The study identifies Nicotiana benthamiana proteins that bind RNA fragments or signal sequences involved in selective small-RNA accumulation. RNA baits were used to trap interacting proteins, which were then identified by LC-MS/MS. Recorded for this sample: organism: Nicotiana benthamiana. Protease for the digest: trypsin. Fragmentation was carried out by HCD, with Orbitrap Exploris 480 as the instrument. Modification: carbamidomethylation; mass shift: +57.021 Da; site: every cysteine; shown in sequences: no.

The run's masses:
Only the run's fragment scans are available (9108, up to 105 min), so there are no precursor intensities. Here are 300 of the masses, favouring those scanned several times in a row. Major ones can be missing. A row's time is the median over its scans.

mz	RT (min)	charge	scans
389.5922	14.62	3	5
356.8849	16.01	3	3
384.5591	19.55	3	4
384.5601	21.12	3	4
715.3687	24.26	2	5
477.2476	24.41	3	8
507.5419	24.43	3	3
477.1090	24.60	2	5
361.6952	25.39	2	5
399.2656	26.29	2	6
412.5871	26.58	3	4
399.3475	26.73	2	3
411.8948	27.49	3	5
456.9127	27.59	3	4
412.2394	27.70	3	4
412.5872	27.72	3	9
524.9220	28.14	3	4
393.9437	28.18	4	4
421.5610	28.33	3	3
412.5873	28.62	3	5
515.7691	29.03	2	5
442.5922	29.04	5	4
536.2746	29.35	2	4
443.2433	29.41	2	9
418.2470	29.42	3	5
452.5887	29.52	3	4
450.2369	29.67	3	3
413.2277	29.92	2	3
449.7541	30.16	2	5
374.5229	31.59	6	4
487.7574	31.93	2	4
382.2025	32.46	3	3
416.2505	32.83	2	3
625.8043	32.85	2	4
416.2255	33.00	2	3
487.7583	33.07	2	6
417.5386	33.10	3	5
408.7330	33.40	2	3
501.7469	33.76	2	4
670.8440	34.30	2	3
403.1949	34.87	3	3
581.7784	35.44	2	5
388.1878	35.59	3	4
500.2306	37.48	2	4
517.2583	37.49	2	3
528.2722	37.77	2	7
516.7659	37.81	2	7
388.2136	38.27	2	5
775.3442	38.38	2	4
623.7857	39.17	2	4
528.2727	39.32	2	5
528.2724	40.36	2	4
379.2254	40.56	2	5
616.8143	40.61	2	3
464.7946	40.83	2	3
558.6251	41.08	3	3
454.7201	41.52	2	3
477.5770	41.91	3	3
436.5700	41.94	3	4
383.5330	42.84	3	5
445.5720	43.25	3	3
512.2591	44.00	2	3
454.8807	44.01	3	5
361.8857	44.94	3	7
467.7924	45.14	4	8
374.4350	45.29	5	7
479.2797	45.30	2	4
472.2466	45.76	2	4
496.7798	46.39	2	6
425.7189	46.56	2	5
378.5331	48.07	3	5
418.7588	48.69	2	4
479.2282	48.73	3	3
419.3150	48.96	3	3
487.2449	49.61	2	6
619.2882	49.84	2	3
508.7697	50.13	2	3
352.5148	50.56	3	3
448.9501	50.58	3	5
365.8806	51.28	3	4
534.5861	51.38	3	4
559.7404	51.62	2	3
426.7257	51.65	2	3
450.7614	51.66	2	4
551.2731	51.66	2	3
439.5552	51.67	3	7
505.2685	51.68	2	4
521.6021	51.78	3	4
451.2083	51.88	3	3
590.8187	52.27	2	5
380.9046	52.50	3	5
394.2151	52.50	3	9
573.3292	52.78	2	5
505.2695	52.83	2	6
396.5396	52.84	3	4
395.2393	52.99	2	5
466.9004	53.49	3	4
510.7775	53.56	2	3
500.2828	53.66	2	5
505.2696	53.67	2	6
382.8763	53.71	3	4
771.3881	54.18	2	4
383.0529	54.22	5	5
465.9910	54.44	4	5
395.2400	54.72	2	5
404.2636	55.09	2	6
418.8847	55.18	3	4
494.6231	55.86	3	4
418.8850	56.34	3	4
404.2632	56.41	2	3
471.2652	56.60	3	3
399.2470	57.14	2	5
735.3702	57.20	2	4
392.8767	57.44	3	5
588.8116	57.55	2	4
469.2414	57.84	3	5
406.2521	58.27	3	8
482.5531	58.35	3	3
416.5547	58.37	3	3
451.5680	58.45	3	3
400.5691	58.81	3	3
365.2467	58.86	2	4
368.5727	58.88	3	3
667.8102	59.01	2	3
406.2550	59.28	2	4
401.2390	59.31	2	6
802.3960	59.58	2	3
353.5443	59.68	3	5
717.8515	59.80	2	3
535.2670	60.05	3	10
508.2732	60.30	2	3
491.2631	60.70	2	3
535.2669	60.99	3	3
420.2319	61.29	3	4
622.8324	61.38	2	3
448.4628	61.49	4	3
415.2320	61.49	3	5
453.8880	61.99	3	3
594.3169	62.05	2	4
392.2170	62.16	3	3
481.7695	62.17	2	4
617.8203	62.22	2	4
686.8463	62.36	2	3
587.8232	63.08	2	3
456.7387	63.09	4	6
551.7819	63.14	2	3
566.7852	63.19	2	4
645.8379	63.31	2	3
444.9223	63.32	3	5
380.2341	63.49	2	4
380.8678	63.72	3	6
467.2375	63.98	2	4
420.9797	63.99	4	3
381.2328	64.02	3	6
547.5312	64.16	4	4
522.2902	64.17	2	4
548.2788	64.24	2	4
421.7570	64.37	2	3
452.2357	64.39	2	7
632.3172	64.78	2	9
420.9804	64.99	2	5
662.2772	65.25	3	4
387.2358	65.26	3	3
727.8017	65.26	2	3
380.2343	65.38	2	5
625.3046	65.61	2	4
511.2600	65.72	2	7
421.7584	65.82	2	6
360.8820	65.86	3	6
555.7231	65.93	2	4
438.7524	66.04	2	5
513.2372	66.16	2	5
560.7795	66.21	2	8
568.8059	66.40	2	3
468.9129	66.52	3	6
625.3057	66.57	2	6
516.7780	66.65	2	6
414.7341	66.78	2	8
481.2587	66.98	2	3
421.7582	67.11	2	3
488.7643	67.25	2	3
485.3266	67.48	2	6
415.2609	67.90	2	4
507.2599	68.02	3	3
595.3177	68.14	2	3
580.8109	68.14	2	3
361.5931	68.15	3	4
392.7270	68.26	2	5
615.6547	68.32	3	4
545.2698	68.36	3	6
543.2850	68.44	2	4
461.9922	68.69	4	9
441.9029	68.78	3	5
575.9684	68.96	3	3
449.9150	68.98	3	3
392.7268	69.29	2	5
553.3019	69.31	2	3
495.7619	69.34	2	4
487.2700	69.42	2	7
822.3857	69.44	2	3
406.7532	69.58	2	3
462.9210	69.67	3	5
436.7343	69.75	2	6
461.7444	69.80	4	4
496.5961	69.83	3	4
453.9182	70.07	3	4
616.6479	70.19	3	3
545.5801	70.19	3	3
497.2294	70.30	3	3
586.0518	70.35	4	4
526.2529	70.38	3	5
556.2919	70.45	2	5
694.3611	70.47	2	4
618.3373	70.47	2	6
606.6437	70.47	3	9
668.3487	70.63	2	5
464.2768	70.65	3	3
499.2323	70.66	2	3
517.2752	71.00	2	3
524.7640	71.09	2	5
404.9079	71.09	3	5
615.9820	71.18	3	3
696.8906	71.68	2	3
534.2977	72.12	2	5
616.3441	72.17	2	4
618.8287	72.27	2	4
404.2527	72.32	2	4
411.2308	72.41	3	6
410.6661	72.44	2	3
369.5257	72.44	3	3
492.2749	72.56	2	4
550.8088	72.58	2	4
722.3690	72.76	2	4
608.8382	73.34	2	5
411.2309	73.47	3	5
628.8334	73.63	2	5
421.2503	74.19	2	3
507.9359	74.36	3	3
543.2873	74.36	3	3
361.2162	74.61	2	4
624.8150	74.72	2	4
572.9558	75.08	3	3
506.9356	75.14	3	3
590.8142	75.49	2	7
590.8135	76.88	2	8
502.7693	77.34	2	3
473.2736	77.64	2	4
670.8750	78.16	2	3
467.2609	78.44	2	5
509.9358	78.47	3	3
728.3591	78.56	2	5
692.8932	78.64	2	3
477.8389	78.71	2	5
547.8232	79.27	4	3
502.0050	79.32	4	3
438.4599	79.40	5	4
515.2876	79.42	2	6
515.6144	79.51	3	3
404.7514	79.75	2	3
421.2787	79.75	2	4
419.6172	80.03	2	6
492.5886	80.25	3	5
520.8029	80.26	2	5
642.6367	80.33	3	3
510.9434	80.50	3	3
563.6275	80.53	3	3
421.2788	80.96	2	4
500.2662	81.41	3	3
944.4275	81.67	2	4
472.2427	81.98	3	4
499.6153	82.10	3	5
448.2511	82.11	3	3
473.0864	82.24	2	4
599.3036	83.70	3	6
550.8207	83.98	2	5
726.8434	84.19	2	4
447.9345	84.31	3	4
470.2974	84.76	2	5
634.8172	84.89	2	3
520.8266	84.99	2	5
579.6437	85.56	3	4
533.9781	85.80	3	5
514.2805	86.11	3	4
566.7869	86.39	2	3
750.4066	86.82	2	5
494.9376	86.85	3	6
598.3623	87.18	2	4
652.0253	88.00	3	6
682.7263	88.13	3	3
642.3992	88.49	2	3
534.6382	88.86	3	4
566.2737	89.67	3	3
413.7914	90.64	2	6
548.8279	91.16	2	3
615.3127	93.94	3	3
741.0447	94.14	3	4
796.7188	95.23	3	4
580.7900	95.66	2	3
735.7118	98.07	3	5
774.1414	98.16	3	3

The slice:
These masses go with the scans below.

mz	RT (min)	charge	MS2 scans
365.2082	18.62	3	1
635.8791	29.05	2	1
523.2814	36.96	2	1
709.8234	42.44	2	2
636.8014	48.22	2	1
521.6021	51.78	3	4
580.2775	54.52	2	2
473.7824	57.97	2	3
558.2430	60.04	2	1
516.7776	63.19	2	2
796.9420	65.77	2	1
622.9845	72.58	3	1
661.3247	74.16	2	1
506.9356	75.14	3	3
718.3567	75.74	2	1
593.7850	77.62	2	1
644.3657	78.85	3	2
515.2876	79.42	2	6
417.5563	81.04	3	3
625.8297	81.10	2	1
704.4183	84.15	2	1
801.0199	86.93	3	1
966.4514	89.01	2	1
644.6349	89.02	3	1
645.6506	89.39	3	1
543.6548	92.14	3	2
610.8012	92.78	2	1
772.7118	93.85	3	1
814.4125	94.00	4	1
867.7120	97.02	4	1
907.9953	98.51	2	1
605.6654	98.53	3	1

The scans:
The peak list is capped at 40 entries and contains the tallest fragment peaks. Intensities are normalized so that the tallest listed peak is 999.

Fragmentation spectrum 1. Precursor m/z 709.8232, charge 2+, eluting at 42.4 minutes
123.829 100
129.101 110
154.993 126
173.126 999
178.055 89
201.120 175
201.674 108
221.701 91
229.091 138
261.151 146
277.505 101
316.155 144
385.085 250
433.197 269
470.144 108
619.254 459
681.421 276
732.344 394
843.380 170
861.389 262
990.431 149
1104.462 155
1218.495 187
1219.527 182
Proposed peptides: {"SINNEELGEGDNK": "99%"}
Interpreted peaks:
123.829 100 unassigned
129.101 110 y1-H2O
154.993 126 unassigned
173.126 999 a2
178.055 89 unassigned
201.120 175 b2
201.674 108 unassigned
221.701 91 unassigned
229.091 138 NN internal
261.151 146 y2
277.505 101 unassigned
316.155 144 unassigned
385.085 250 unassigned
433.197 269 y4
470.144 108 unassigned
619.254 459 y6
681.421 276 unassigned
732.344 394 y7
843.380 170 y8-H2O
861.389 262 y8
990.431 149 y9
1104.462 155 y10
1218.495 187 y11
1219.527 182 unassigned

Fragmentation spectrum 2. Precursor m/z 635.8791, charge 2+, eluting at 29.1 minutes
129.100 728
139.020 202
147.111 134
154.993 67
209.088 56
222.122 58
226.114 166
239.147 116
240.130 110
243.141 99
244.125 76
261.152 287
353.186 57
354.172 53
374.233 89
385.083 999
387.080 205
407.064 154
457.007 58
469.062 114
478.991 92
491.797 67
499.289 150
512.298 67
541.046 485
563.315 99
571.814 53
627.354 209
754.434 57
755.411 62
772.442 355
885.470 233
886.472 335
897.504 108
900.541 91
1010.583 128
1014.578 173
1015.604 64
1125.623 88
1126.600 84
Proposed peptides: {"KQNKPSTLLNK": "99%"}
Interpreted peaks:
129.100 728 y1-H2O
139.020 202 unassigned
147.111 134 y1
154.993 67 unassigned
209.088 56 unassigned
222.122 58 unassigned
226.114 166 unassigned
239.147 116 b2-H2O
240.130 110 b2-NH3
243.141 99 y2-H2O
244.125 76 y2-NH3
261.152 287 y2
353.186 57 b3-H2O
354.172 53 b3-NH3
374.233 89 y3
385.083 999 unassigned
387.080 205 unassigned
407.064 154 unassigned
457.007 58 unassigned
469.062 114 unassigned
478.991 92 unassigned
491.797 67 unassigned
499.289 150 b4
512.298 67 PSTLL internal
541.046 485 unassigned
563.315 99 y10-NH3(2+)
571.814 53 y10(2+)
627.354 209 parent-NH3(2+)
754.434 57 y7-H2O
755.411 62 y7-NH3
772.442 355 y7
885.470 233 unassigned
886.472 335 unassigned
897.504 108 b8
900.541 91 y8
1010.583 128 b9
1014.578 173 y9
1015.604 64 unassigned
1125.623 88 y10-NH3
1126.600 84 unassigned

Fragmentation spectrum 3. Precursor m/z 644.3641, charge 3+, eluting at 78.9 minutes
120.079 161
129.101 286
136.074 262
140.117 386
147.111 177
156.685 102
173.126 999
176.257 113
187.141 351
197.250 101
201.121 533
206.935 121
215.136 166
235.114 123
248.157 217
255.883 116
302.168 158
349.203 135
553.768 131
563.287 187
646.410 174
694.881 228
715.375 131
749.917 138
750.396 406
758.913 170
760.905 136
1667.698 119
Proposed peptides: {"TVTIQAGGKDQSVLLATTK": "90%"}
Interpreted peaks:
120.079 161 unassigned
129.101 286 y1-H2O
136.074 262 unassigned
140.117 386 unassigned
147.111 177 y1
156.685 102 unassigned
173.126 999 a2
176.257 113 unassigned
187.141 351 TI-CO internal
197.250 101 unassigned
201.121 533 b2
206.935 121 unassigned
215.136 166 TI internal
235.114 123 unassigned
248.157 217 y2
255.883 116 unassigned
302.168 158 b3
349.203 135 y3
553.768 131 unassigned
563.287 187 unassigned
646.410 174 y6
694.881 228 y14(2+)
715.375 131 unassigned
749.917 138 unassigned
750.396 406 y15-NH3(2+)
758.913 170 y15(2+)
760.905 136 unassigned
1667.698 119 unassigned

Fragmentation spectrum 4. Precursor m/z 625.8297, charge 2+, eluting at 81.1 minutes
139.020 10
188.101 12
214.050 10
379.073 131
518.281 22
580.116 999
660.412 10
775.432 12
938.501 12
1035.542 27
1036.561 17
Proposed peptides: {"NTPYDFLKPR": "90%"}
Interpreted peaks:
139.020 10 unassigned
188.101 12 a2
214.050 10 unassigned
379.073 131 unassigned
518.281 22 y8(2+)
580.116 999 unassigned
660.412 10 y5
775.432 12 y6
938.501 12 y7
1035.542 27 y8
1036.561 17 unassigned

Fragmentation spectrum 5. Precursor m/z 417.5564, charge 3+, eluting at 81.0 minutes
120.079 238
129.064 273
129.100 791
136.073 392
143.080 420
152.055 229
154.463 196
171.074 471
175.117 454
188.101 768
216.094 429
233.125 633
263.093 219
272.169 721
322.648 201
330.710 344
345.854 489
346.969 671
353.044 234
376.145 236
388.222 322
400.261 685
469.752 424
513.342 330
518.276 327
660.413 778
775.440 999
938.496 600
Same neutral mass as scan 4, in a different charge state and at about the same time. Recurring here: scan 4's y5, y6, y7 and y8(2+).
Proposed peptides: {"NTPYDFLKPR": "99%"}
Interpreted peaks:
120.079 238 immonium F
129.064 273 unassigned
129.100 791 unassigned
136.073 392 immonium Y
143.080 420 unassigned
152.055 229 unassigned
154.463 196 unassigned
171.074 471 unassigned
175.117 454 y1
188.101 768 a2
216.094 429 b2
233.125 633 unassigned
263.093 219 unassigned
272.169 721 y2
322.648 201 unassigned
330.710 344 y5(2+)
345.854 489 y8(3+)
346.969 671 unassigned
353.044 234 unassigned
376.145 236 PYD internal
388.222 322 y6(2+)
400.261 685 y3
469.752 424 y7(2+)
513.342 330 y4
518.276 327 y8(2+)
660.413 778 y5
775.440 999 y6
938.496 600 y7

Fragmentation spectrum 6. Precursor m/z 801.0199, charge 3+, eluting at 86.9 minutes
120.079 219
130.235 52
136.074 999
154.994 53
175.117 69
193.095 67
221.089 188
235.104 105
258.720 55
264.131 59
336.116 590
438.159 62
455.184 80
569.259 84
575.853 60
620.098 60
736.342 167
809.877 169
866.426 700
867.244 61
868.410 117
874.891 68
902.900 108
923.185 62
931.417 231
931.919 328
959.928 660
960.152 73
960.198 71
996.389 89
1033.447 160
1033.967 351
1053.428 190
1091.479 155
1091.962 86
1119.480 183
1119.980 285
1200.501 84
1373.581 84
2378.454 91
Proposed peptides: {"YGDFGGGEFGGYRGDPSLGYSSR": "99%"}
Interpreted peaks:
120.079 219 immonium F
130.235 52 unassigned
136.074 999 immonium Y
154.994 53 unassigned
175.117 69 y1
193.095 67 a2
221.089 188 b2
235.104 105 unassigned
258.720 55 unassigned
264.131 59 unassigned
336.116 590 b3
438.159 62 unassigned
455.184 80 unassigned
569.259 84 y5
575.853 60 unassigned
620.098 60 unassigned
736.342 167 y14(2+)
809.877 169 y15(2+)
866.426 700 y8
867.244 61 unassigned
868.410 117 unassigned
874.891 68 unassigned
902.900 108 y17(2+)
923.185 62 unassigned
931.417 231 y18(2+)
931.919 328 y18(2+)+i
959.928 660 y19(2+)
960.152 73 unassigned
960.198 71 unassigned
996.389 89 unassigned
1033.447 160 unassigned
1033.967 351 unassigned
1053.428 190 unassigned
1091.479 155 unassigned
1091.962 86 unassigned
1119.480 183 y22(2+)
1119.980 285 y22(2+)+i
1200.501 84 unassigned
1373.581 84 unassigned
2378.454 91 unassigned

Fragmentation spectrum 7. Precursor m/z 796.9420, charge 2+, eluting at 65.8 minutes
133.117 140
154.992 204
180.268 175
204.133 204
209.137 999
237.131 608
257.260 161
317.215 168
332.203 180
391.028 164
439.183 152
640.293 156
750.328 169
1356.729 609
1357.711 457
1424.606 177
Proposed peptides: {"HVLLAVRNDEELGK": "60%"}
Interpreted peaks:
133.117 140 unassigned
154.992 204 unassigned
180.268 175 unassigned
204.133 204 y2
209.137 999 a2
237.131 608 b2
257.260 161 unassigned
317.215 168 y3
332.203 180 b3-H2O
391.028 164 unassigned
439.183 152 unassigned
640.293 156 unassigned
750.328 169 unassigned
1356.729 609 y12
1357.711 457 unassigned
1424.606 177 unassigned

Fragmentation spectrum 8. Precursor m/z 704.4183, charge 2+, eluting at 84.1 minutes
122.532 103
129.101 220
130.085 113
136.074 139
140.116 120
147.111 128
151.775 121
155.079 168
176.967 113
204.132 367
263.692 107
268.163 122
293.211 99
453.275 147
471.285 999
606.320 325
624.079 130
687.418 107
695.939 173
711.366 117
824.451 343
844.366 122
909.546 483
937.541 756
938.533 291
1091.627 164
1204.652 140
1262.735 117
Proposed peptides: {"TLRNPELIPGLGK": "99%"}
Interpreted peaks:
122.532 103 unassigned
129.101 220 y1-H2O
130.085 113 y1-NH3
136.074 139 unassigned
140.116 120 unassigned
147.111 128 y1
151.775 121 unassigned
155.079 168 PG internal
176.967 113 unassigned
204.132 367 y2
263.692 107 unassigned
268.163 122 IPG internal
293.211 99 unassigned
453.275 147 y9-H2O(2+)
471.285 999 y5
606.320 325 unassigned
624.079 130 unassigned
687.418 107 unassigned
695.939 173 unassigned
711.366 117 b6
824.451 343 b7
844.366 122 unassigned
909.546 483 a8
937.541 756 b8
938.533 291 unassigned
1091.627 164 b10
1204.652 140 unassigned
1262.735 117 unassigned

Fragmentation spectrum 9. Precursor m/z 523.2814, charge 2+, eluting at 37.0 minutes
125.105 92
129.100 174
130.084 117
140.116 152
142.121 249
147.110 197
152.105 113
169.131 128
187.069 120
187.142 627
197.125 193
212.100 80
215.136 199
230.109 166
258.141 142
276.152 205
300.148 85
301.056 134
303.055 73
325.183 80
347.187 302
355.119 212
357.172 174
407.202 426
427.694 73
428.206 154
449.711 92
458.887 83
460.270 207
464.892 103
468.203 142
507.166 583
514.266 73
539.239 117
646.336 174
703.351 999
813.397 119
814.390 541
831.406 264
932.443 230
Proposed peptides: {"LTQGGELAEK": "99%"}
Interpreted peaks:
125.105 92 unassigned
129.100 174 y1-H2O
130.084 117 y1-NH3
140.116 152 unassigned
142.121 249 unassigned
147.110 197 y1
152.105 113 unassigned
169.131 128 unassigned
187.069 120 GE internal
187.142 627 a2
197.125 193 b2-H2O
212.100 80 TQ-H2O internal
215.136 199 b2
230.109 166 TQ internal
258.141 142 y2-H2O
276.152 205 y2
300.148 85 GEL internal
301.056 134 unassigned
303.055 73 unassigned
325.183 80 b3-H2O
347.187 302 y3
355.119 212 unassigned
357.172 174 GGEL internal
407.202 426 y8-H2O(2+)
427.694 73 unassigned
428.206 154 unassigned
449.711 92 unassigned
458.887 83 unassigned
460.270 207 y4
464.892 103 unassigned
468.203 142 unassigned
507.166 583 unassigned
514.266 73 parent-H2O(2+)
539.239 117 unassigned
646.336 174 y6
703.351 999 y7
813.397 119 y8-H2O
814.390 541 y8-NH3
831.406 264 y8
932.443 230 unassigned

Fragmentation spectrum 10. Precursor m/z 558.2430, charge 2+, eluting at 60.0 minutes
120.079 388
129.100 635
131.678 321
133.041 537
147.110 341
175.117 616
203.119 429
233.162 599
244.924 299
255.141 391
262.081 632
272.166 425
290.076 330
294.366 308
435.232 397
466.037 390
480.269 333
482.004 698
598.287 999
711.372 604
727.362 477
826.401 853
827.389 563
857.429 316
Proposed peptides: {"CEDIYYPR": "99%"}
Interpreted peaks:
120.079 388 unassigned
129.100 635 unassigned
131.678 321 unassigned
133.041 537 a1
147.110 341 unassigned
175.117 616 y1
203.119 429 unassigned
233.162 599 unassigned
244.924 299 unassigned
255.141 391 y2-NH3
262.081 632 a2
272.166 425 y2
290.076 330 b2
294.366 308 unassigned
435.232 397 y3
466.037 390 unassigned
480.269 333 unassigned
482.004 698 unassigned
598.287 999 y4
711.372 604 y5
727.362 477 unassigned
826.401 853 y6
827.389 563 unassigned
857.429 316 unassigned

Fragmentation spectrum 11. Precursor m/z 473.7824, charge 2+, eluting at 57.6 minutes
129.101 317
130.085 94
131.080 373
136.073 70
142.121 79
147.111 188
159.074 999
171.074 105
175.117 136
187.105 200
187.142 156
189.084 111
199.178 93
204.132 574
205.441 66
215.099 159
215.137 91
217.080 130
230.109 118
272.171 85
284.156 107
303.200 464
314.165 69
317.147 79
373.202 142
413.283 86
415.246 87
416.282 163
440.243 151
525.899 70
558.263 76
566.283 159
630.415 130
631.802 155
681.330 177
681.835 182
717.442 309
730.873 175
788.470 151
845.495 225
Proposed peptides: {"TGASTLIVGK": "99%"}
Interpreted peaks:
129.101 317 y1-H2O
130.085 94 y1-NH3
131.080 373 a2
136.073 70 unassigned
142.121 79 unassigned
147.111 188 y1
159.074 999 b2
171.074 105 ST-H2O internal
175.117 136 unassigned
187.105 200 y2-NH3
187.142 156 TL-CO internal
189.084 111 ST internal
199.178 93 unassigned
204.132 574 y2
205.441 66 unassigned
215.099 159 unassigned
215.137 91 TL internal
217.080 130 unassigned
230.109 118 b3
272.171 85 unassigned
284.156 107 unassigned
303.200 464 y3
314.165 69 unassigned
317.147 79 b4
373.202 142 ASTL internal
413.283 86 unassigned
415.246 87 unassigned
416.282 163 y4
440.243 151 unassigned
525.899 70 unassigned
558.263 76 unassigned
566.283 159 unassigned
630.415 130 y6
631.802 155 unassigned
681.330 177 unassigned
681.835 182 unassigned
717.442 309 y7
730.873 175 unassigned
788.470 151 y8
845.495 225 y9

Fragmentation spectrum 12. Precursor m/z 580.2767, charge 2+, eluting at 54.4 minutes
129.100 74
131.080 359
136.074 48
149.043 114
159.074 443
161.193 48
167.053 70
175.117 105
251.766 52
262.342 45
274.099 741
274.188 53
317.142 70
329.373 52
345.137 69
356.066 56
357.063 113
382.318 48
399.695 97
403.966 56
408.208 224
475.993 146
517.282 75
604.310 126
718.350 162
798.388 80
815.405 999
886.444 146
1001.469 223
Proposed peptides: {"SADAPNSGWVR": "99%"}
Interpreted peaks:
129.100 74 unassigned
131.080 359 a2
136.074 48 unassigned
149.043 114 unassigned
159.074 443 b2
161.193 48 unassigned
167.053 70 unassigned
175.117 105 y1
251.766 52 unassigned
262.342 45 unassigned
274.099 741 b3
274.188 53 y2
317.142 70 a4
329.373 52 unassigned
345.137 69 b4
356.066 56 unassigned
357.063 113 unassigned
382.318 48 unassigned
399.695 97 y7-NH3(2+)
403.966 56 unassigned
408.208 224 y7(2+)
475.993 146 unassigned
517.282 75 y4
604.310 126 y5
718.350 162 y6
798.388 80 y7-NH3
815.405 999 y7
886.444 146 y8
1001.469 223 y9

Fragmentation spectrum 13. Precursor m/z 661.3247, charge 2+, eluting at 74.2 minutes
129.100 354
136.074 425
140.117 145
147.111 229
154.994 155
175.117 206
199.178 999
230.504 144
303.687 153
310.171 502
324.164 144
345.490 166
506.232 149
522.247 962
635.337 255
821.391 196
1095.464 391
Proposed peptides: {"IINCGELPDYK": "99%"}
Interpreted peaks:
129.100 354 y1-H2O
136.074 425 immonium Y
140.117 145 unassigned
147.111 229 y1
154.994 155 unassigned
175.117 206 unassigned
199.178 999 a2
230.504 144 unassigned
303.687 153 unassigned
310.171 502 y2
324.164 144 unassigned
345.490 166 unassigned
506.232 149 unassigned
522.247 962 y4
635.337 255 y5
821.391 196 y7
1095.464 391 y9

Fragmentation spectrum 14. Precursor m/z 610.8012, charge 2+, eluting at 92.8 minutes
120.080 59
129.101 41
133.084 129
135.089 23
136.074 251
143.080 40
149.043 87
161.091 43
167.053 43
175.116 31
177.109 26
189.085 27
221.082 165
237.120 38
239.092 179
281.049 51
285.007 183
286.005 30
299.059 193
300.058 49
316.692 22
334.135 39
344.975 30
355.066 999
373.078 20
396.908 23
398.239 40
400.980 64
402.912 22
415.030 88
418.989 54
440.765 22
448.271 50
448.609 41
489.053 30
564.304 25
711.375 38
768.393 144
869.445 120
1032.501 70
Proposed peptides: {"STYTGFELFR": "99%"}
Interpreted peaks:
120.080 59 immonium F
129.101 41 unassigned
133.084 129 unassigned
135.089 23 unassigned
136.074 251 immonium Y
143.080 40 unassigned
149.043 87 unassigned
161.091 43 a2
167.053 43 unassigned
175.116 31 y1
177.109 26 unassigned
189.085 27 b2
221.082 165 unassigned
237.120 38 unassigned
239.092 179 unassigned
281.049 51 unassigned
285.007 183 unassigned
286.005 30 unassigned
299.059 193 unassigned
300.058 49 unassigned
316.692 22 unassigned
334.135 39 b3-H2O
344.975 30 unassigned
355.066 999 unassigned
373.078 20 unassigned
396.908 23 unassigned
398.239 40 unassigned
400.980 64 unassigned
402.912 22 unassigned
415.030 88 unassigned
418.989 54 unassigned
440.765 22 unassigned
448.271 50 unassigned
448.609 41 unassigned
489.053 30 unassigned
564.304 25 y4
711.375 38 y5
768.393 144 y6
869.445 120 y7
1032.501 70 y8

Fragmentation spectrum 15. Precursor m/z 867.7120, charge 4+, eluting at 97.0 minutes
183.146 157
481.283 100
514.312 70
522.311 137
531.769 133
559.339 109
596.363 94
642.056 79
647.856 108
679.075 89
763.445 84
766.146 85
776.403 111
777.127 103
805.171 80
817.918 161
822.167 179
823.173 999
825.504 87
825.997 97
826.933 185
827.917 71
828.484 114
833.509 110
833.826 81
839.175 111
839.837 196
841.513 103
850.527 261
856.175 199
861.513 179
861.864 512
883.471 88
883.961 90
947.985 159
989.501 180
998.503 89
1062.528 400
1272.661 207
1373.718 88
Proposed peptides: {"RQPVGPKPGFMVEGATLETVTPIPYDVVNDLK": "90%"}
Interpreted peaks:
183.146 157 unassigned
481.283 100 b4
514.312 70 unassigned
522.311 137 unassigned
531.769 133 y9(2+)
559.339 109 unassigned
596.363 94 unassigned
642.056 79 unassigned
647.856 108 b12(2+)
679.075 89 unassigned
763.445 84 b7
766.146 85 unassigned
776.403 111 b15(2+)
777.127 103 unassigned
805.171 80 unassigned
817.918 161 b16-H2O(2+)
822.167 179 unassigned
823.173 999 unassigned
825.504 87 unassigned
825.997 97 unassigned
826.933 185 b16(2+)
827.917 71 unassigned
828.484 114 unassigned
833.509 110 unassigned
833.826 81 unassigned
839.175 111 unassigned
839.837 196 unassigned
841.513 103 unassigned
850.527 261 unassigned
856.175 199 unassigned
861.513 179 unassigned
861.864 512 unassigned
883.471 88 b17(2+)
883.961 90 unassigned
947.985 159 b18(2+)
989.501 180 b19-H2O(2+)
998.503 89 b19(2+)
1062.528 400 y9
1272.661 207 y11
1373.718 88 y12

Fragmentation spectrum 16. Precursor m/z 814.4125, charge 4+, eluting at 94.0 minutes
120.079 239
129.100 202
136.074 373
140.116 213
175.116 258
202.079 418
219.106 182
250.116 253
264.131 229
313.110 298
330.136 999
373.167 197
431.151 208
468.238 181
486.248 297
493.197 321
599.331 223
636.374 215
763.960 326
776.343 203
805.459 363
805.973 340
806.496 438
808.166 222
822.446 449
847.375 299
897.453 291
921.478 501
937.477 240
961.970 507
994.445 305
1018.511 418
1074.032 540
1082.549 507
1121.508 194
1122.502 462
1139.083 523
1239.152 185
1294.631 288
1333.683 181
Proposed peptides: {"SNQYPSTSLIQIEGVNTKEEVDWYLGKR": "99%"}
Interpreted peaks:
120.079 239 unassigned
129.100 202 unassigned
136.074 373 immonium Y
140.116 213 unassigned
175.116 258 y1
202.079 418 b2
219.106 182 unassigned
250.116 253 unassigned
264.131 229 unassigned
313.110 298 b3-NH3
330.136 999 b3
373.167 197 PSTS internal
431.151 208 unassigned
468.238 181 unassigned
486.248 297 KEEV internal
493.197 321 b4
599.331 223 PSTSLI internal
636.374 215 y5
763.960 326 unassigned
776.343 203 unassigned
805.459 363 unassigned
805.973 340 unassigned
806.496 438 unassigned
808.166 222 unassigned
822.446 449 y6
847.375 299 unassigned
897.453 291 y15(2+)
921.478 501 y24(3+)
937.477 240 y7
961.970 507 y16(2+)
994.445 305 unassigned
1018.511 418 y17(2+)
1074.032 540 y18-NH3(2+)
1082.549 507 y18(2+)
1121.508 194 unassigned
1122.502 462 unassigned
1139.083 523 y19(2+)
1239.152 185 y21(2+)
1294.631 288 y10
1333.683 181 unassigned

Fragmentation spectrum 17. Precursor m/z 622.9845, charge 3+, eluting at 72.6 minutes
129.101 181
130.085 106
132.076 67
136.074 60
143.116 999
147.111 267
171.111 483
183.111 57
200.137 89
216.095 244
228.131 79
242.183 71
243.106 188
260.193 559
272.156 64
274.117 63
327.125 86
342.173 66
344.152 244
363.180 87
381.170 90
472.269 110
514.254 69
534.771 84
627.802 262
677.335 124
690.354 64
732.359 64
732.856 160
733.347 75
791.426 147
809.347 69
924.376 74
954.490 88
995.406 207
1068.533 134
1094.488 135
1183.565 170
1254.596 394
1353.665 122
Proposed peptides: {"AVTNQVADNYYRPDLK": "99%"}
Interpreted peaks:
129.101 181 y1-H2O
130.085 106 y1-NH3
132.076 67 unassigned
136.074 60 immonium Y
143.116 999 a2
147.111 267 y1
171.111 483 b2
183.111 57 unassigned
200.137 89 QV-CO internal
216.095 244 TN internal
228.131 79 QV internal
242.183 71 y2-H2O
243.106 188 NQ internal
260.193 559 y2
272.156 64 b3
274.117 63 unassigned
327.125 86 unassigned
342.173 66 NQV internal
344.152 244 TNQ internal
363.180 87 unassigned
381.170 90 unassigned
472.269 110 y4
514.254 69 b5
534.771 84 y8(2+)
627.802 262 y10(2+)
677.335 124 y11(2+)
690.354 64 unassigned
732.359 64 y12-H2O(2+)
732.856 160 y12-NH3(2+)
733.347 75 unassigned
791.426 147 y6
809.347 69 unassigned
924.376 74 unassigned
954.490 88 y7
995.406 207 unassigned
1068.533 134 y8
1094.488 135 unassigned
1183.565 170 y9
1254.596 394 y10
1353.665 122 y11

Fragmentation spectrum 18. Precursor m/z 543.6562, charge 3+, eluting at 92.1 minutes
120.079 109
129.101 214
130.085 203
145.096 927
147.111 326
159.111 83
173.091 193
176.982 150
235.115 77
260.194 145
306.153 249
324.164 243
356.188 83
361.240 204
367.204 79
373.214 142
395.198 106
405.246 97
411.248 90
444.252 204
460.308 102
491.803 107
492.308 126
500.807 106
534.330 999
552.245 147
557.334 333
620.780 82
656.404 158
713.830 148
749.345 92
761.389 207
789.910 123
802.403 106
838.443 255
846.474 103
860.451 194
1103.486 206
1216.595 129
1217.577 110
Proposed peptides: {"LAHGDGPIVLVLAPTR": "90%"}
Interpreted peaks:
120.079 109 unassigned
129.101 214 unassigned
130.085 203 unassigned
145.096 927 unassigned
147.111 326 unassigned
159.111 83 unassigned
173.091 193 unassigned
176.982 150 unassigned
235.115 77 unassigned
260.194 145 unassigned
306.153 249 unassigned
324.164 243 unassigned
356.188 83 y3-NH3
361.240 204 unassigned
367.204 79 unassigned
373.214 142 y3
395.198 106 unassigned
405.246 97 unassigned
411.248 90 unassigned
444.252 204 y4
460.308 102 unassigned
491.803 107 unassigned
492.308 126 unassigned
500.807 106 unassigned
534.330 999 unassigned
552.245 147 unassigned
557.334 333 y5
620.780 82 unassigned
656.404 158 y6
713.830 148 unassigned
749.345 92 unassigned
761.389 207 b8
789.910 123 unassigned
802.403 106 unassigned
838.443 255 unassigned
846.474 103 unassigned
860.451 194 b9
1103.486 206 unassigned
1216.595 129 unassigned
1217.577 110 unassigned

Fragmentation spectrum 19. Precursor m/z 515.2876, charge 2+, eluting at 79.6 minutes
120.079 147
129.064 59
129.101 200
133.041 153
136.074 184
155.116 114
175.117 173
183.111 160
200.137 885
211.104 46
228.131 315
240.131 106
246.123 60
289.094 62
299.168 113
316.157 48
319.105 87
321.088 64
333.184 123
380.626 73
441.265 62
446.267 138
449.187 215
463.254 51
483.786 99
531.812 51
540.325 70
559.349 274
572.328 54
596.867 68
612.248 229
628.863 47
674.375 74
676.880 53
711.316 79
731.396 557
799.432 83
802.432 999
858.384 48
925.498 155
Proposed peptides: {"NLAGDIIGTR": "99%"}
Interpreted peaks:
120.079 147 unassigned
129.064 59 AG internal
129.101 200 unassigned
133.041 153 unassigned
136.074 184 unassigned
155.116 114 unassigned
175.117 173 y1
183.111 160 unassigned
200.137 885 a2
211.104 46 b2-NH3
228.131 315 b2
240.131 106 unassigned
246.123 60 unassigned
289.094 62 unassigned
299.168 113 b3
316.157 48 y3-NH3
319.105 87 unassigned
321.088 64 unassigned
333.184 123 y3
380.626 73 unassigned
441.265 62 unassigned
446.267 138 y4
449.187 215 unassigned
463.254 51 unassigned
483.786 99 unassigned
531.812 51 unassigned
540.325 70 unassigned
559.349 274 y5
572.328 54 unassigned
596.867 68 unassigned
612.248 229 unassigned
628.863 47 unassigned
674.375 74 y6
676.880 53 unassigned
711.316 79 unassigned
731.396 557 y7
799.432 83 unassigned
802.432 999 y8
858.384 48 unassigned
925.498 155 unassigned

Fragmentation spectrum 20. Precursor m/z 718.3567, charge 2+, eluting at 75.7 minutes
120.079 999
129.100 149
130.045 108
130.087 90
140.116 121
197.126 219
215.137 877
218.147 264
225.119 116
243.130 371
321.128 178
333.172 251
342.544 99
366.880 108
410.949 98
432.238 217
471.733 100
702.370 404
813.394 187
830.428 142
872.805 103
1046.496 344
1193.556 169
Proposed peptides: {"ELFSEQGNVVDAK": "99%"}
Interpreted peaks:
120.079 999 immonium F
129.100 149 y1-H2O
130.045 108 unassigned
130.087 90 y1-NH3
140.116 121 unassigned
197.126 219 unassigned
215.137 877 a2
218.147 264 y2
225.119 116 b2-H2O
243.130 371 b2
321.128 178 unassigned
333.172 251 y3
342.544 99 unassigned
366.880 108 unassigned
410.949 98 unassigned
432.238 217 y4
471.733 100 unassigned
702.370 404 y7
813.394 187 y8-NH3
830.428 142 y8
872.805 103 unassigned
1046.496 344 y10
1193.556 169 y11

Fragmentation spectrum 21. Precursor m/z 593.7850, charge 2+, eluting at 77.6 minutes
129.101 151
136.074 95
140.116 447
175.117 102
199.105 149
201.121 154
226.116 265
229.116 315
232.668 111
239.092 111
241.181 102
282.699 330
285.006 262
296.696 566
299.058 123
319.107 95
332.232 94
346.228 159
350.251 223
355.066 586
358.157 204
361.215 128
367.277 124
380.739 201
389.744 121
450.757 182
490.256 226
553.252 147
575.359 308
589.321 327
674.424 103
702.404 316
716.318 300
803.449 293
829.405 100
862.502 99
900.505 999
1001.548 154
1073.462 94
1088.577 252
Proposed peptides: {"LDEIYGSFDK": "99%"}
Interpreted peaks:
129.101 151 y1-H2O
136.074 95 immonium Y
140.116 447 unassigned
175.117 102 unassigned
199.105 149 unassigned
201.121 154 a2
226.116 265 unassigned
229.116 315 b2
232.668 111 unassigned
239.092 111 unassigned
241.181 102 unassigned
282.699 330 unassigned
285.006 262 unassigned
296.696 566 unassigned
299.058 123 unassigned
319.107 95 unassigned
332.232 94 unassigned
346.228 159 unassigned
350.251 223 unassigned
355.066 586 unassigned
358.157 204 b3
361.215 128 unassigned
367.277 124 unassigned
380.739 201 unassigned
389.744 121 unassigned
450.757 182 unassigned
490.256 226 unassigned
553.252 147 y5
575.359 308 unassigned
589.321 327 unassigned
674.424 103 unassigned
702.404 316 unassigned
716.318 300 y6
803.449 293 unassigned
829.405 100 y7
862.502 99 unassigned
900.505 999 unassigned
1001.548 154 unassigned
1073.462 94 y9
1088.577 252 unassigned

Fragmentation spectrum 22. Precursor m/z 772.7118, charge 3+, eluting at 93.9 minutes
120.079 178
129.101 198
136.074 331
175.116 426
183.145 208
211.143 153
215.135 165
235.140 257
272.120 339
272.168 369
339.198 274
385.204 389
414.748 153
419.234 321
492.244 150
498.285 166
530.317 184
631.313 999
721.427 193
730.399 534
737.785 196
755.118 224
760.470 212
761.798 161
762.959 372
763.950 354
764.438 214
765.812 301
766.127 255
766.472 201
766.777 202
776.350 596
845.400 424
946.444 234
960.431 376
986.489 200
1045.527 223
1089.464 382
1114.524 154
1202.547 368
Proposed peptides: {"GKGDVSTMPLQLEDDVPDFPR": "99%"}
Interpreted peaks:
120.079 178 immonium F
129.101 198 unassigned
136.074 331 unassigned
175.116 426 y1
183.145 208 PL-CO internal
211.143 153 PL internal
215.135 165 unassigned
235.140 257 unassigned
272.120 339 GDV internal
272.168 369 y2
339.198 274 PLQ internal
385.204 389 unassigned
414.748 153 unassigned
419.234 321 y3
492.244 150 unassigned
498.285 166 unassigned
530.317 184 unassigned
631.313 999 y5
721.427 193 unassigned
730.399 534 unassigned
737.785 196 unassigned
755.118 224 unassigned
760.470 212 unassigned
761.798 161 unassigned
762.959 372 unassigned
763.950 354 unassigned
764.438 214 unassigned
765.812 301 unassigned
766.127 255 unassigned
766.472 201 unassigned
766.777 202 unassigned
776.350 596 b8
845.400 424 y7
946.444 234 unassigned
960.431 376 y8
986.489 200 b10
1045.527 223 unassigned
1089.464 382 y9
1114.524 154 b11
1202.547 368 y10

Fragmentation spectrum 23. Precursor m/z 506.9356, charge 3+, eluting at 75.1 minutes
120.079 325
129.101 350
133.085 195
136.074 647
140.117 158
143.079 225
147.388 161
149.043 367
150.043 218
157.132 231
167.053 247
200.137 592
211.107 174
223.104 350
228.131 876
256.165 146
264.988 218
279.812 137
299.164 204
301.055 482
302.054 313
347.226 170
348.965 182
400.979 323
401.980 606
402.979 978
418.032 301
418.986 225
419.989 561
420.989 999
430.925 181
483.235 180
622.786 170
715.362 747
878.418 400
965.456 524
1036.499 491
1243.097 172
Proposed peptides: {"AALNLASYGSSHSLK": "90%"}
Interpreted peaks:
120.079 325 unassigned
129.101 350 y1-H2O
133.085 195 unassigned
136.074 647 immonium Y
140.117 158 unassigned
143.079 225 b2
147.388 161 unassigned
149.043 367 unassigned
150.043 218 unassigned
157.132 231 unassigned
167.053 247 unassigned
200.137 592 unassigned
211.107 174 unassigned
223.104 350 unassigned
228.131 876 unassigned
256.165 146 b3
264.988 218 unassigned
279.812 137 unassigned
299.164 204 unassigned
301.055 482 unassigned
302.054 313 unassigned
347.226 170 y3
348.965 182 unassigned
400.979 323 unassigned
401.980 606 unassigned
402.979 978 unassigned
418.032 301 unassigned
418.986 225 unassigned
419.989 561 unassigned
420.989 999 unassigned
430.925 181 unassigned
483.235 180 y9(2+)
622.786 170 unassigned
715.362 747 y7
878.418 400 y8
965.456 524 y9
1036.499 491 y10
1243.097 172 unassigned

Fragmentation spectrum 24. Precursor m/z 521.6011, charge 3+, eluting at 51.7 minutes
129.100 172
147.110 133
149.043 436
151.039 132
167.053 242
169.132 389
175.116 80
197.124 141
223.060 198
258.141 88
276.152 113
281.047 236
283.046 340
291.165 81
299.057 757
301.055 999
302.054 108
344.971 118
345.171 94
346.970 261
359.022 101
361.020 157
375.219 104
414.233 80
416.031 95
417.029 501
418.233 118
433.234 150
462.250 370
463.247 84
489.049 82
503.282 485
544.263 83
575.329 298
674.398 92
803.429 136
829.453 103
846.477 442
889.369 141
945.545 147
Proposed peptides: {"KTDAQSEEVISVEK": "50%", "KTDAQSEEVLSVEK": "50%"}
Mass alone cannot separate the I and L versions.
Interpreted peaks (top candidate):
129.100 172 y1-H2O
147.110 133 y1
149.043 436 unassigned
151.039 132 unassigned
167.053 242 unassigned
169.132 389 unassigned
175.116 80 unassigned
197.124 141 unassigned
223.060 198 unassigned
258.141 88 y2-H2O
276.152 113 y2
281.047 236 unassigned
283.046 340 unassigned
291.165 81 unassigned
299.057 757 unassigned
301.055 999 unassigned
302.054 108 unassigned
344.971 118 unassigned
345.171 94 b3
346.970 261 unassigned
359.022 101 unassigned
361.020 157 unassigned
375.219 104 y3
414.233 80 unassigned
416.031 95 unassigned
417.029 501 unassigned
418.233 118 unassigned
433.234 150 unassigned
462.250 370 y4
463.247 84 unassigned
489.049 82 unassigned
503.282 485 unassigned
544.263 83 b5
575.329 298 y5
674.398 92 y6
803.429 136 y7
829.453 103 unassigned
846.477 442 unassigned
889.369 141 b8
945.545 147 unassigned

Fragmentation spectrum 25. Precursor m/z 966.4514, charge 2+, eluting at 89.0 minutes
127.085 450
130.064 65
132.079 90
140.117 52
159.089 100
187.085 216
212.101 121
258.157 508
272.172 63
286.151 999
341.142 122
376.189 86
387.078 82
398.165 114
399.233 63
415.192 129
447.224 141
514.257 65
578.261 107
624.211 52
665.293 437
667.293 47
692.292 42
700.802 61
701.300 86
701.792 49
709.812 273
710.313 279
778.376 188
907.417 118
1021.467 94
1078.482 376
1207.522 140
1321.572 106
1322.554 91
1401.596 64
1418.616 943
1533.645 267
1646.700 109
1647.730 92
Proposed peptides: {"VWLDPNEGNEISMANSR": "99%"}
Interpreted peaks:
127.085 450 unassigned
130.064 65 unassigned
132.079 90 unassigned
140.117 52 unassigned
159.089 100 immonium W
187.085 216 unassigned
212.101 121 PN internal
258.157 508 a2
272.172 63 unassigned
286.151 999 b2
341.142 122 PNE internal
376.189 86 y3
387.078 82 unassigned
398.165 114 unassigned
399.233 63 b3
415.192 129 WLD internal
447.224 141 y4
514.257 65 b4
578.261 107 y5
624.211 52 unassigned
665.293 437 y6
667.293 47 unassigned
692.292 42 unassigned
700.802 61 y13-H2O(2+)
701.300 86 y13-NH3(2+)
701.792 49 unassigned
709.812 273 y13(2+)
710.313 279 y13(2+)+i
778.376 188 y7
907.417 118 y8
1021.467 94 y9
1078.482 376 y10
1207.522 140 y11
1321.572 106 y12
1322.554 91 unassigned
1401.596 64 y13-NH3
1418.616 943 y13
1533.645 267 y14
1646.700 109 unassigned
1647.730 92 unassigned

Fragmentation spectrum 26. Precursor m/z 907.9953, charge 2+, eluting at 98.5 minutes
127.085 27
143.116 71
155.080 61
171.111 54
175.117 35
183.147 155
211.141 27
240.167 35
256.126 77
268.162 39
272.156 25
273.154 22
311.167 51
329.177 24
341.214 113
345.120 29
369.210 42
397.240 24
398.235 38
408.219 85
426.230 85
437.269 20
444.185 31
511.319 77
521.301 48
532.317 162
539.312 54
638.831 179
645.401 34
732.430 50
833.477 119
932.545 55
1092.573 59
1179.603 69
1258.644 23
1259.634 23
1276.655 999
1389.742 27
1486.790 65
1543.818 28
Proposed peptides: {"GITGPIPSCVTSLPFLR": "99%"}
Interpreted peaks:
127.085 27 GP-CO internal
143.116 71 a2
155.080 61 GP internal
171.111 54 b2
175.117 35 y1
183.147 155 PI-CO internal
211.141 27 PI internal
240.167 35 unassigned
256.126 77 TGP internal
268.162 39 GPI internal
272.156 25 b3
273.154 22 unassigned
311.167 51 b4-H2O
329.177 24 b4
341.214 113 unassigned
345.120 29 PSC internal
369.210 42 ITGP internal
397.240 24 unassigned
398.235 38 a5
408.219 85 b5-H2O
426.230 85 b5
437.269 20 unassigned
444.185 31 PSCV internal
511.319 77 a6
521.301 48 b6-H2O
532.317 162 y4
539.312 54 b6
638.831 179 y11(2+)
645.401 34 y5
732.430 50 y6
833.477 119 y7
932.545 55 y8
1092.573 59 y9
1179.603 69 y10
1258.644 23 y11-H2O
1259.634 23 y11-NH3
1276.655 999 y11
1389.742 27 y12
1486.790 65 y13
1543.818 28 y14

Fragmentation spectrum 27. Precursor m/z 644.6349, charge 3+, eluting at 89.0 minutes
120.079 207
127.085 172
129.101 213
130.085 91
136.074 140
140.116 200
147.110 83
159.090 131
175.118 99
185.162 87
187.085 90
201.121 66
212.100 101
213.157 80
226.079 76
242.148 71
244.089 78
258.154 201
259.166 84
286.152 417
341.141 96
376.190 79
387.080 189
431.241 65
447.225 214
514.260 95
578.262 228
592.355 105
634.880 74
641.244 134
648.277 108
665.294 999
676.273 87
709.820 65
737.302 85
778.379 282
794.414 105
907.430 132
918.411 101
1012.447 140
The same neutral mass as scan 25, in a different charge state and at about the same time. Shared peaks include that scan's b4, y3, y4, y5, y6, y7, y8 and y13(2+).
Proposed peptides: {"VWLDPNEGNEISMANSR": "99%"}
Interpreted peaks:
120.079 207 unassigned
127.085 172 unassigned
129.101 213 unassigned
130.085 91 unassigned
136.074 140 unassigned
140.116 200 unassigned
147.110 83 unassigned
159.090 131 immonium W
175.118 99 y1
185.162 87 unassigned
187.085 90 unassigned
201.121 66 IS internal
212.100 101 PN internal
213.157 80 unassigned
226.079 76 NE-H2O internal
242.148 71 unassigned
244.089 78 NE internal
258.154 201 a2
259.166 84 unassigned
286.152 417 b2
341.141 96 PNE internal
376.190 79 y3
387.080 189 unassigned
431.241 65 unassigned
447.225 214 y4
514.260 95 b4
578.262 228 y5
592.355 105 unassigned
634.880 74 unassigned
641.244 134 PNEGNE internal
648.277 108 y6-NH3
665.294 999 y6
676.273 87 unassigned
709.820 65 y13(2+)
737.302 85 unassigned
778.379 282 y7
794.414 105 unassigned
907.430 132 y8
918.411 101 unassigned
1012.447 140 unassigned

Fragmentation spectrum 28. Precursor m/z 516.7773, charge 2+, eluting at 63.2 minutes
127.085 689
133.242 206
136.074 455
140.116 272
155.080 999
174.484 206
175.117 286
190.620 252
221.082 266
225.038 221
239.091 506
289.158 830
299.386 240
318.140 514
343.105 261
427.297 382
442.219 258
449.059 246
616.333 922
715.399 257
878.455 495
Proposed peptides: {"GPYVVIDNR": "99%"}
Interpreted peaks:
127.085 689 a2
133.242 206 unassigned
136.074 455 immonium Y
140.116 272 unassigned
155.080 999 b2
174.484 206 unassigned
175.117 286 y1
190.620 252 unassigned
221.082 266 unassigned
225.038 221 unassigned
239.091 506 unassigned
289.158 830 y2
299.386 240 unassigned
318.140 514 b3
343.105 261 unassigned
427.297 382 unassigned
442.219 258 unassigned
449.059 246 unassigned
616.333 922 y5
715.399 257 y6
878.455 495 y7

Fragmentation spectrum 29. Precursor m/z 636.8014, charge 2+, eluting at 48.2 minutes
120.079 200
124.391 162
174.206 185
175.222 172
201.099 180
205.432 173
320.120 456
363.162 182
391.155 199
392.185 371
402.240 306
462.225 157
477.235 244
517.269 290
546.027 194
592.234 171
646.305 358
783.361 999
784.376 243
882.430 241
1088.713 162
Proposed peptides: {"FGDAVHEDVGAR": "99%"}
Interpreted peaks:
120.079 200 immonium F
124.391 162 unassigned
174.206 185 unassigned
175.222 172 unassigned
201.099 180 unassigned
205.432 173 unassigned
320.120 456 b3
363.162 182 a4
391.155 199 b4
392.185 371 y7(2+)
402.240 306 y4
462.225 157 unassigned
477.235 244 y9(2+)
517.269 290 y5
546.027 194 unassigned
592.234 171 unassigned
646.305 358 y6
783.361 999 y7
784.376 243 unassigned
882.430 241 y8
1088.713 162 unassigned

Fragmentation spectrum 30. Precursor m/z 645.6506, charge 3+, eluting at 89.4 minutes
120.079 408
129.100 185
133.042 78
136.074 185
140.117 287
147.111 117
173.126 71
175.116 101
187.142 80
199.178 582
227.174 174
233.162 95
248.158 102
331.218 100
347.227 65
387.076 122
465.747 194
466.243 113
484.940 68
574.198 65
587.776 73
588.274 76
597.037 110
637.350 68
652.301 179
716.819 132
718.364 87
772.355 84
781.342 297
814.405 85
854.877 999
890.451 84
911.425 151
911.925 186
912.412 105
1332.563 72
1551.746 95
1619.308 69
Proposed peptides: {"ILFEEEEDVIEEERR": "99%"}
Interpreted peaks:
120.079 408 immonium F
129.100 185 unassigned
133.042 78 unassigned
136.074 185 unassigned
140.117 287 unassigned
147.111 117 unassigned
173.126 71 unassigned
175.116 101 y1
187.142 80 unassigned
199.178 582 a2
227.174 174 b2
233.162 95 unassigned
248.158 102 unassigned
331.218 100 y2
347.227 65 unassigned
387.076 122 unassigned
465.747 194 y7(2+)
466.243 113 unassigned
484.940 68 unassigned
574.198 65 unassigned
587.776 73 y9(2+)
588.274 76 y9(2+)+i
597.037 110 unassigned
637.350 68 unassigned
652.301 179 y10(2+)
716.819 132 y11(2+)
718.364 87 unassigned
772.355 84 unassigned
781.342 297 y12(2+)
814.405 85 y6-NH3
854.877 999 y13(2+)
890.451 84 unassigned
911.425 151 y14(2+)
911.925 186 y14(2+)+i
912.412 105 unassigned
1332.563 72 unassigned
1551.746 95 unassigned
1619.308 69 unassigned

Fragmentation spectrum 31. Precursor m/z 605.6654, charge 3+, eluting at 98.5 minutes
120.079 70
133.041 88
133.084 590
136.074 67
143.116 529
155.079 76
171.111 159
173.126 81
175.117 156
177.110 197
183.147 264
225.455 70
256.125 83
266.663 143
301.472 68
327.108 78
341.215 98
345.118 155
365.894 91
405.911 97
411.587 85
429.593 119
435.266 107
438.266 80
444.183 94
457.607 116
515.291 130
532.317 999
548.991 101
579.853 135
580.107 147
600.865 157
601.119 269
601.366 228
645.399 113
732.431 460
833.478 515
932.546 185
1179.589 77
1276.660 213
The same neutral mass as scan 26, in a different charge state and at about the same time. The peaks in common include scan 26's b2, y1, y4, y5, y6, y7, y8 and y11.
Proposed peptides: {"GITGPIPSCVTSLPFLR": "99%"}
Interpreted peaks:
120.079 70 immonium F
133.041 88 immonium C(cam)
133.084 590 unassigned
136.074 67 unassigned
143.116 529 a2
155.079 76 GP internal
171.111 159 b2
173.126 81 unassigned
175.117 156 y1
177.110 197 unassigned
183.147 264 unassigned
225.455 70 unassigned
256.125 83 TGP internal
266.663 143 y4(2+)
301.472 68 unassigned
327.108 78 PSC-H2O internal
341.215 98 unassigned
345.118 155 PSC internal
365.894 91 unassigned
405.911 97 unassigned
411.587 85 unassigned
429.593 119 unassigned
435.266 107 y3
438.266 80 unassigned
444.183 94 PSCV internal
457.607 116 unassigned
515.291 130 y4-NH3
532.317 999 y4
548.991 101 unassigned
579.853 135 unassigned
580.107 147 unassigned
600.865 157 unassigned
601.119 269 unassigned
601.366 228 unassigned
645.399 113 y5
732.431 460 y6
833.478 515 y7
932.546 185 y8
1179.589 77 unassigned
1276.660 213 y11

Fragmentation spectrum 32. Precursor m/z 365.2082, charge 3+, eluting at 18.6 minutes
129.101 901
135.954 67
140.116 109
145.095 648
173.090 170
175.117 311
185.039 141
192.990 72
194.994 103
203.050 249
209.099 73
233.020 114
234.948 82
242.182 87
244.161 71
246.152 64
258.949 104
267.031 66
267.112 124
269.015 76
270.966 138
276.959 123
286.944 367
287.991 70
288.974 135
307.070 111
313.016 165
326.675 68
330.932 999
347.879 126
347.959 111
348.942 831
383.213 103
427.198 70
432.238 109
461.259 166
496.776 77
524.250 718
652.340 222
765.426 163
Proposed peptides: {"TAGVIKPHDR": "99%"}
Interpreted peaks:
129.101 901 unassigned
135.954 67 unassigned
140.116 109 unassigned
145.095 648 a2
173.090 170 b2
175.117 311 y1
185.039 141 unassigned
192.990 72 unassigned
194.994 103 unassigned
203.050 249 unassigned
209.099 73 unassigned
233.020 114 unassigned
234.948 82 unassigned
242.182 87 unassigned
244.161 71 unassigned
246.152 64 unassigned
258.949 104 unassigned
267.031 66 unassigned
267.112 124 unassigned
269.015 76 unassigned
270.966 138 unassigned
276.959 123 unassigned
286.944 367 unassigned
287.991 70 unassigned
288.974 135 unassigned
307.070 111 unassigned
313.016 165 unassigned
326.675 68 y5(2+)
330.932 999 unassigned
347.879 126 unassigned
347.959 111 unassigned
348.942 831 unassigned
383.213 103 y6(2+)
427.198 70 y3
432.238 109 unassigned
461.259 166 y8(2+)
496.776 77 y9(2+)
524.250 718 y4
652.340 222 y5
765.426 163 y6

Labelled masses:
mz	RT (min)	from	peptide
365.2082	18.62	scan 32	TAGVIKPHDR
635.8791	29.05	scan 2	KQNKPSTLLNK
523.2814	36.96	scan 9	LTQGGELAEK
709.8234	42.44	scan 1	SINNEELGEGDNK
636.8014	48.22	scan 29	FGDAVHEDVGAR
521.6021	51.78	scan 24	KTDAQSEEVISVEK (I or L uncertain)
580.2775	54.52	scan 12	SADAPNSGWVR
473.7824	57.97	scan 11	TGASTLIVGK
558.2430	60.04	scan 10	CEDIYYPR
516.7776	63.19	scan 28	GPYVVIDNR
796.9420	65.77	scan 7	HVLLAVRNDEELGK (uncertain)
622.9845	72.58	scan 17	AVTNQVADNYYRPDLK
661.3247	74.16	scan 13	IINCGELPDYK
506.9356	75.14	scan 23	AALNLASYGSSHSLK
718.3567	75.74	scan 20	ELFSEQGNVVDAK
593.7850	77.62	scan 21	LDEIYGSFDK
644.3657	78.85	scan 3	TVTIQAGGKDQSVLLATTK
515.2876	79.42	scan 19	NLAGDIIGTR
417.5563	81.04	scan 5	NTPYDFLKPR
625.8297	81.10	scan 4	NTPYDFLKPR
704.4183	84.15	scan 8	TLRNPELIPGLGK
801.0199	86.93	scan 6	YGDFGGGEFGGYRGDPSLGYSSR
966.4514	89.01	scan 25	VWLDPNEGNEISMANSR
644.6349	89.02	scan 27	VWLDPNEGNEISMANSR
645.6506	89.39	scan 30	ILFEEEEDVIEEERR
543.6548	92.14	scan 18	LAHGDGPIVLVLAPTR
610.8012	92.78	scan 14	STYTGFELFR
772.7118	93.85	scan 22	GKGDVSTMPLQLEDDVPDFPR
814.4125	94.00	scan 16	SNQYPSTSLIQIEGVNTKEEVDWYLGKR
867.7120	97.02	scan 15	RQPVGPKPGFMVEGATLETVTPIPYDVVNDLK
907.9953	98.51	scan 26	GITGPIPSCVTSLPFLR
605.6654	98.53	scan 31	GITGPIPSCVTSLPFLR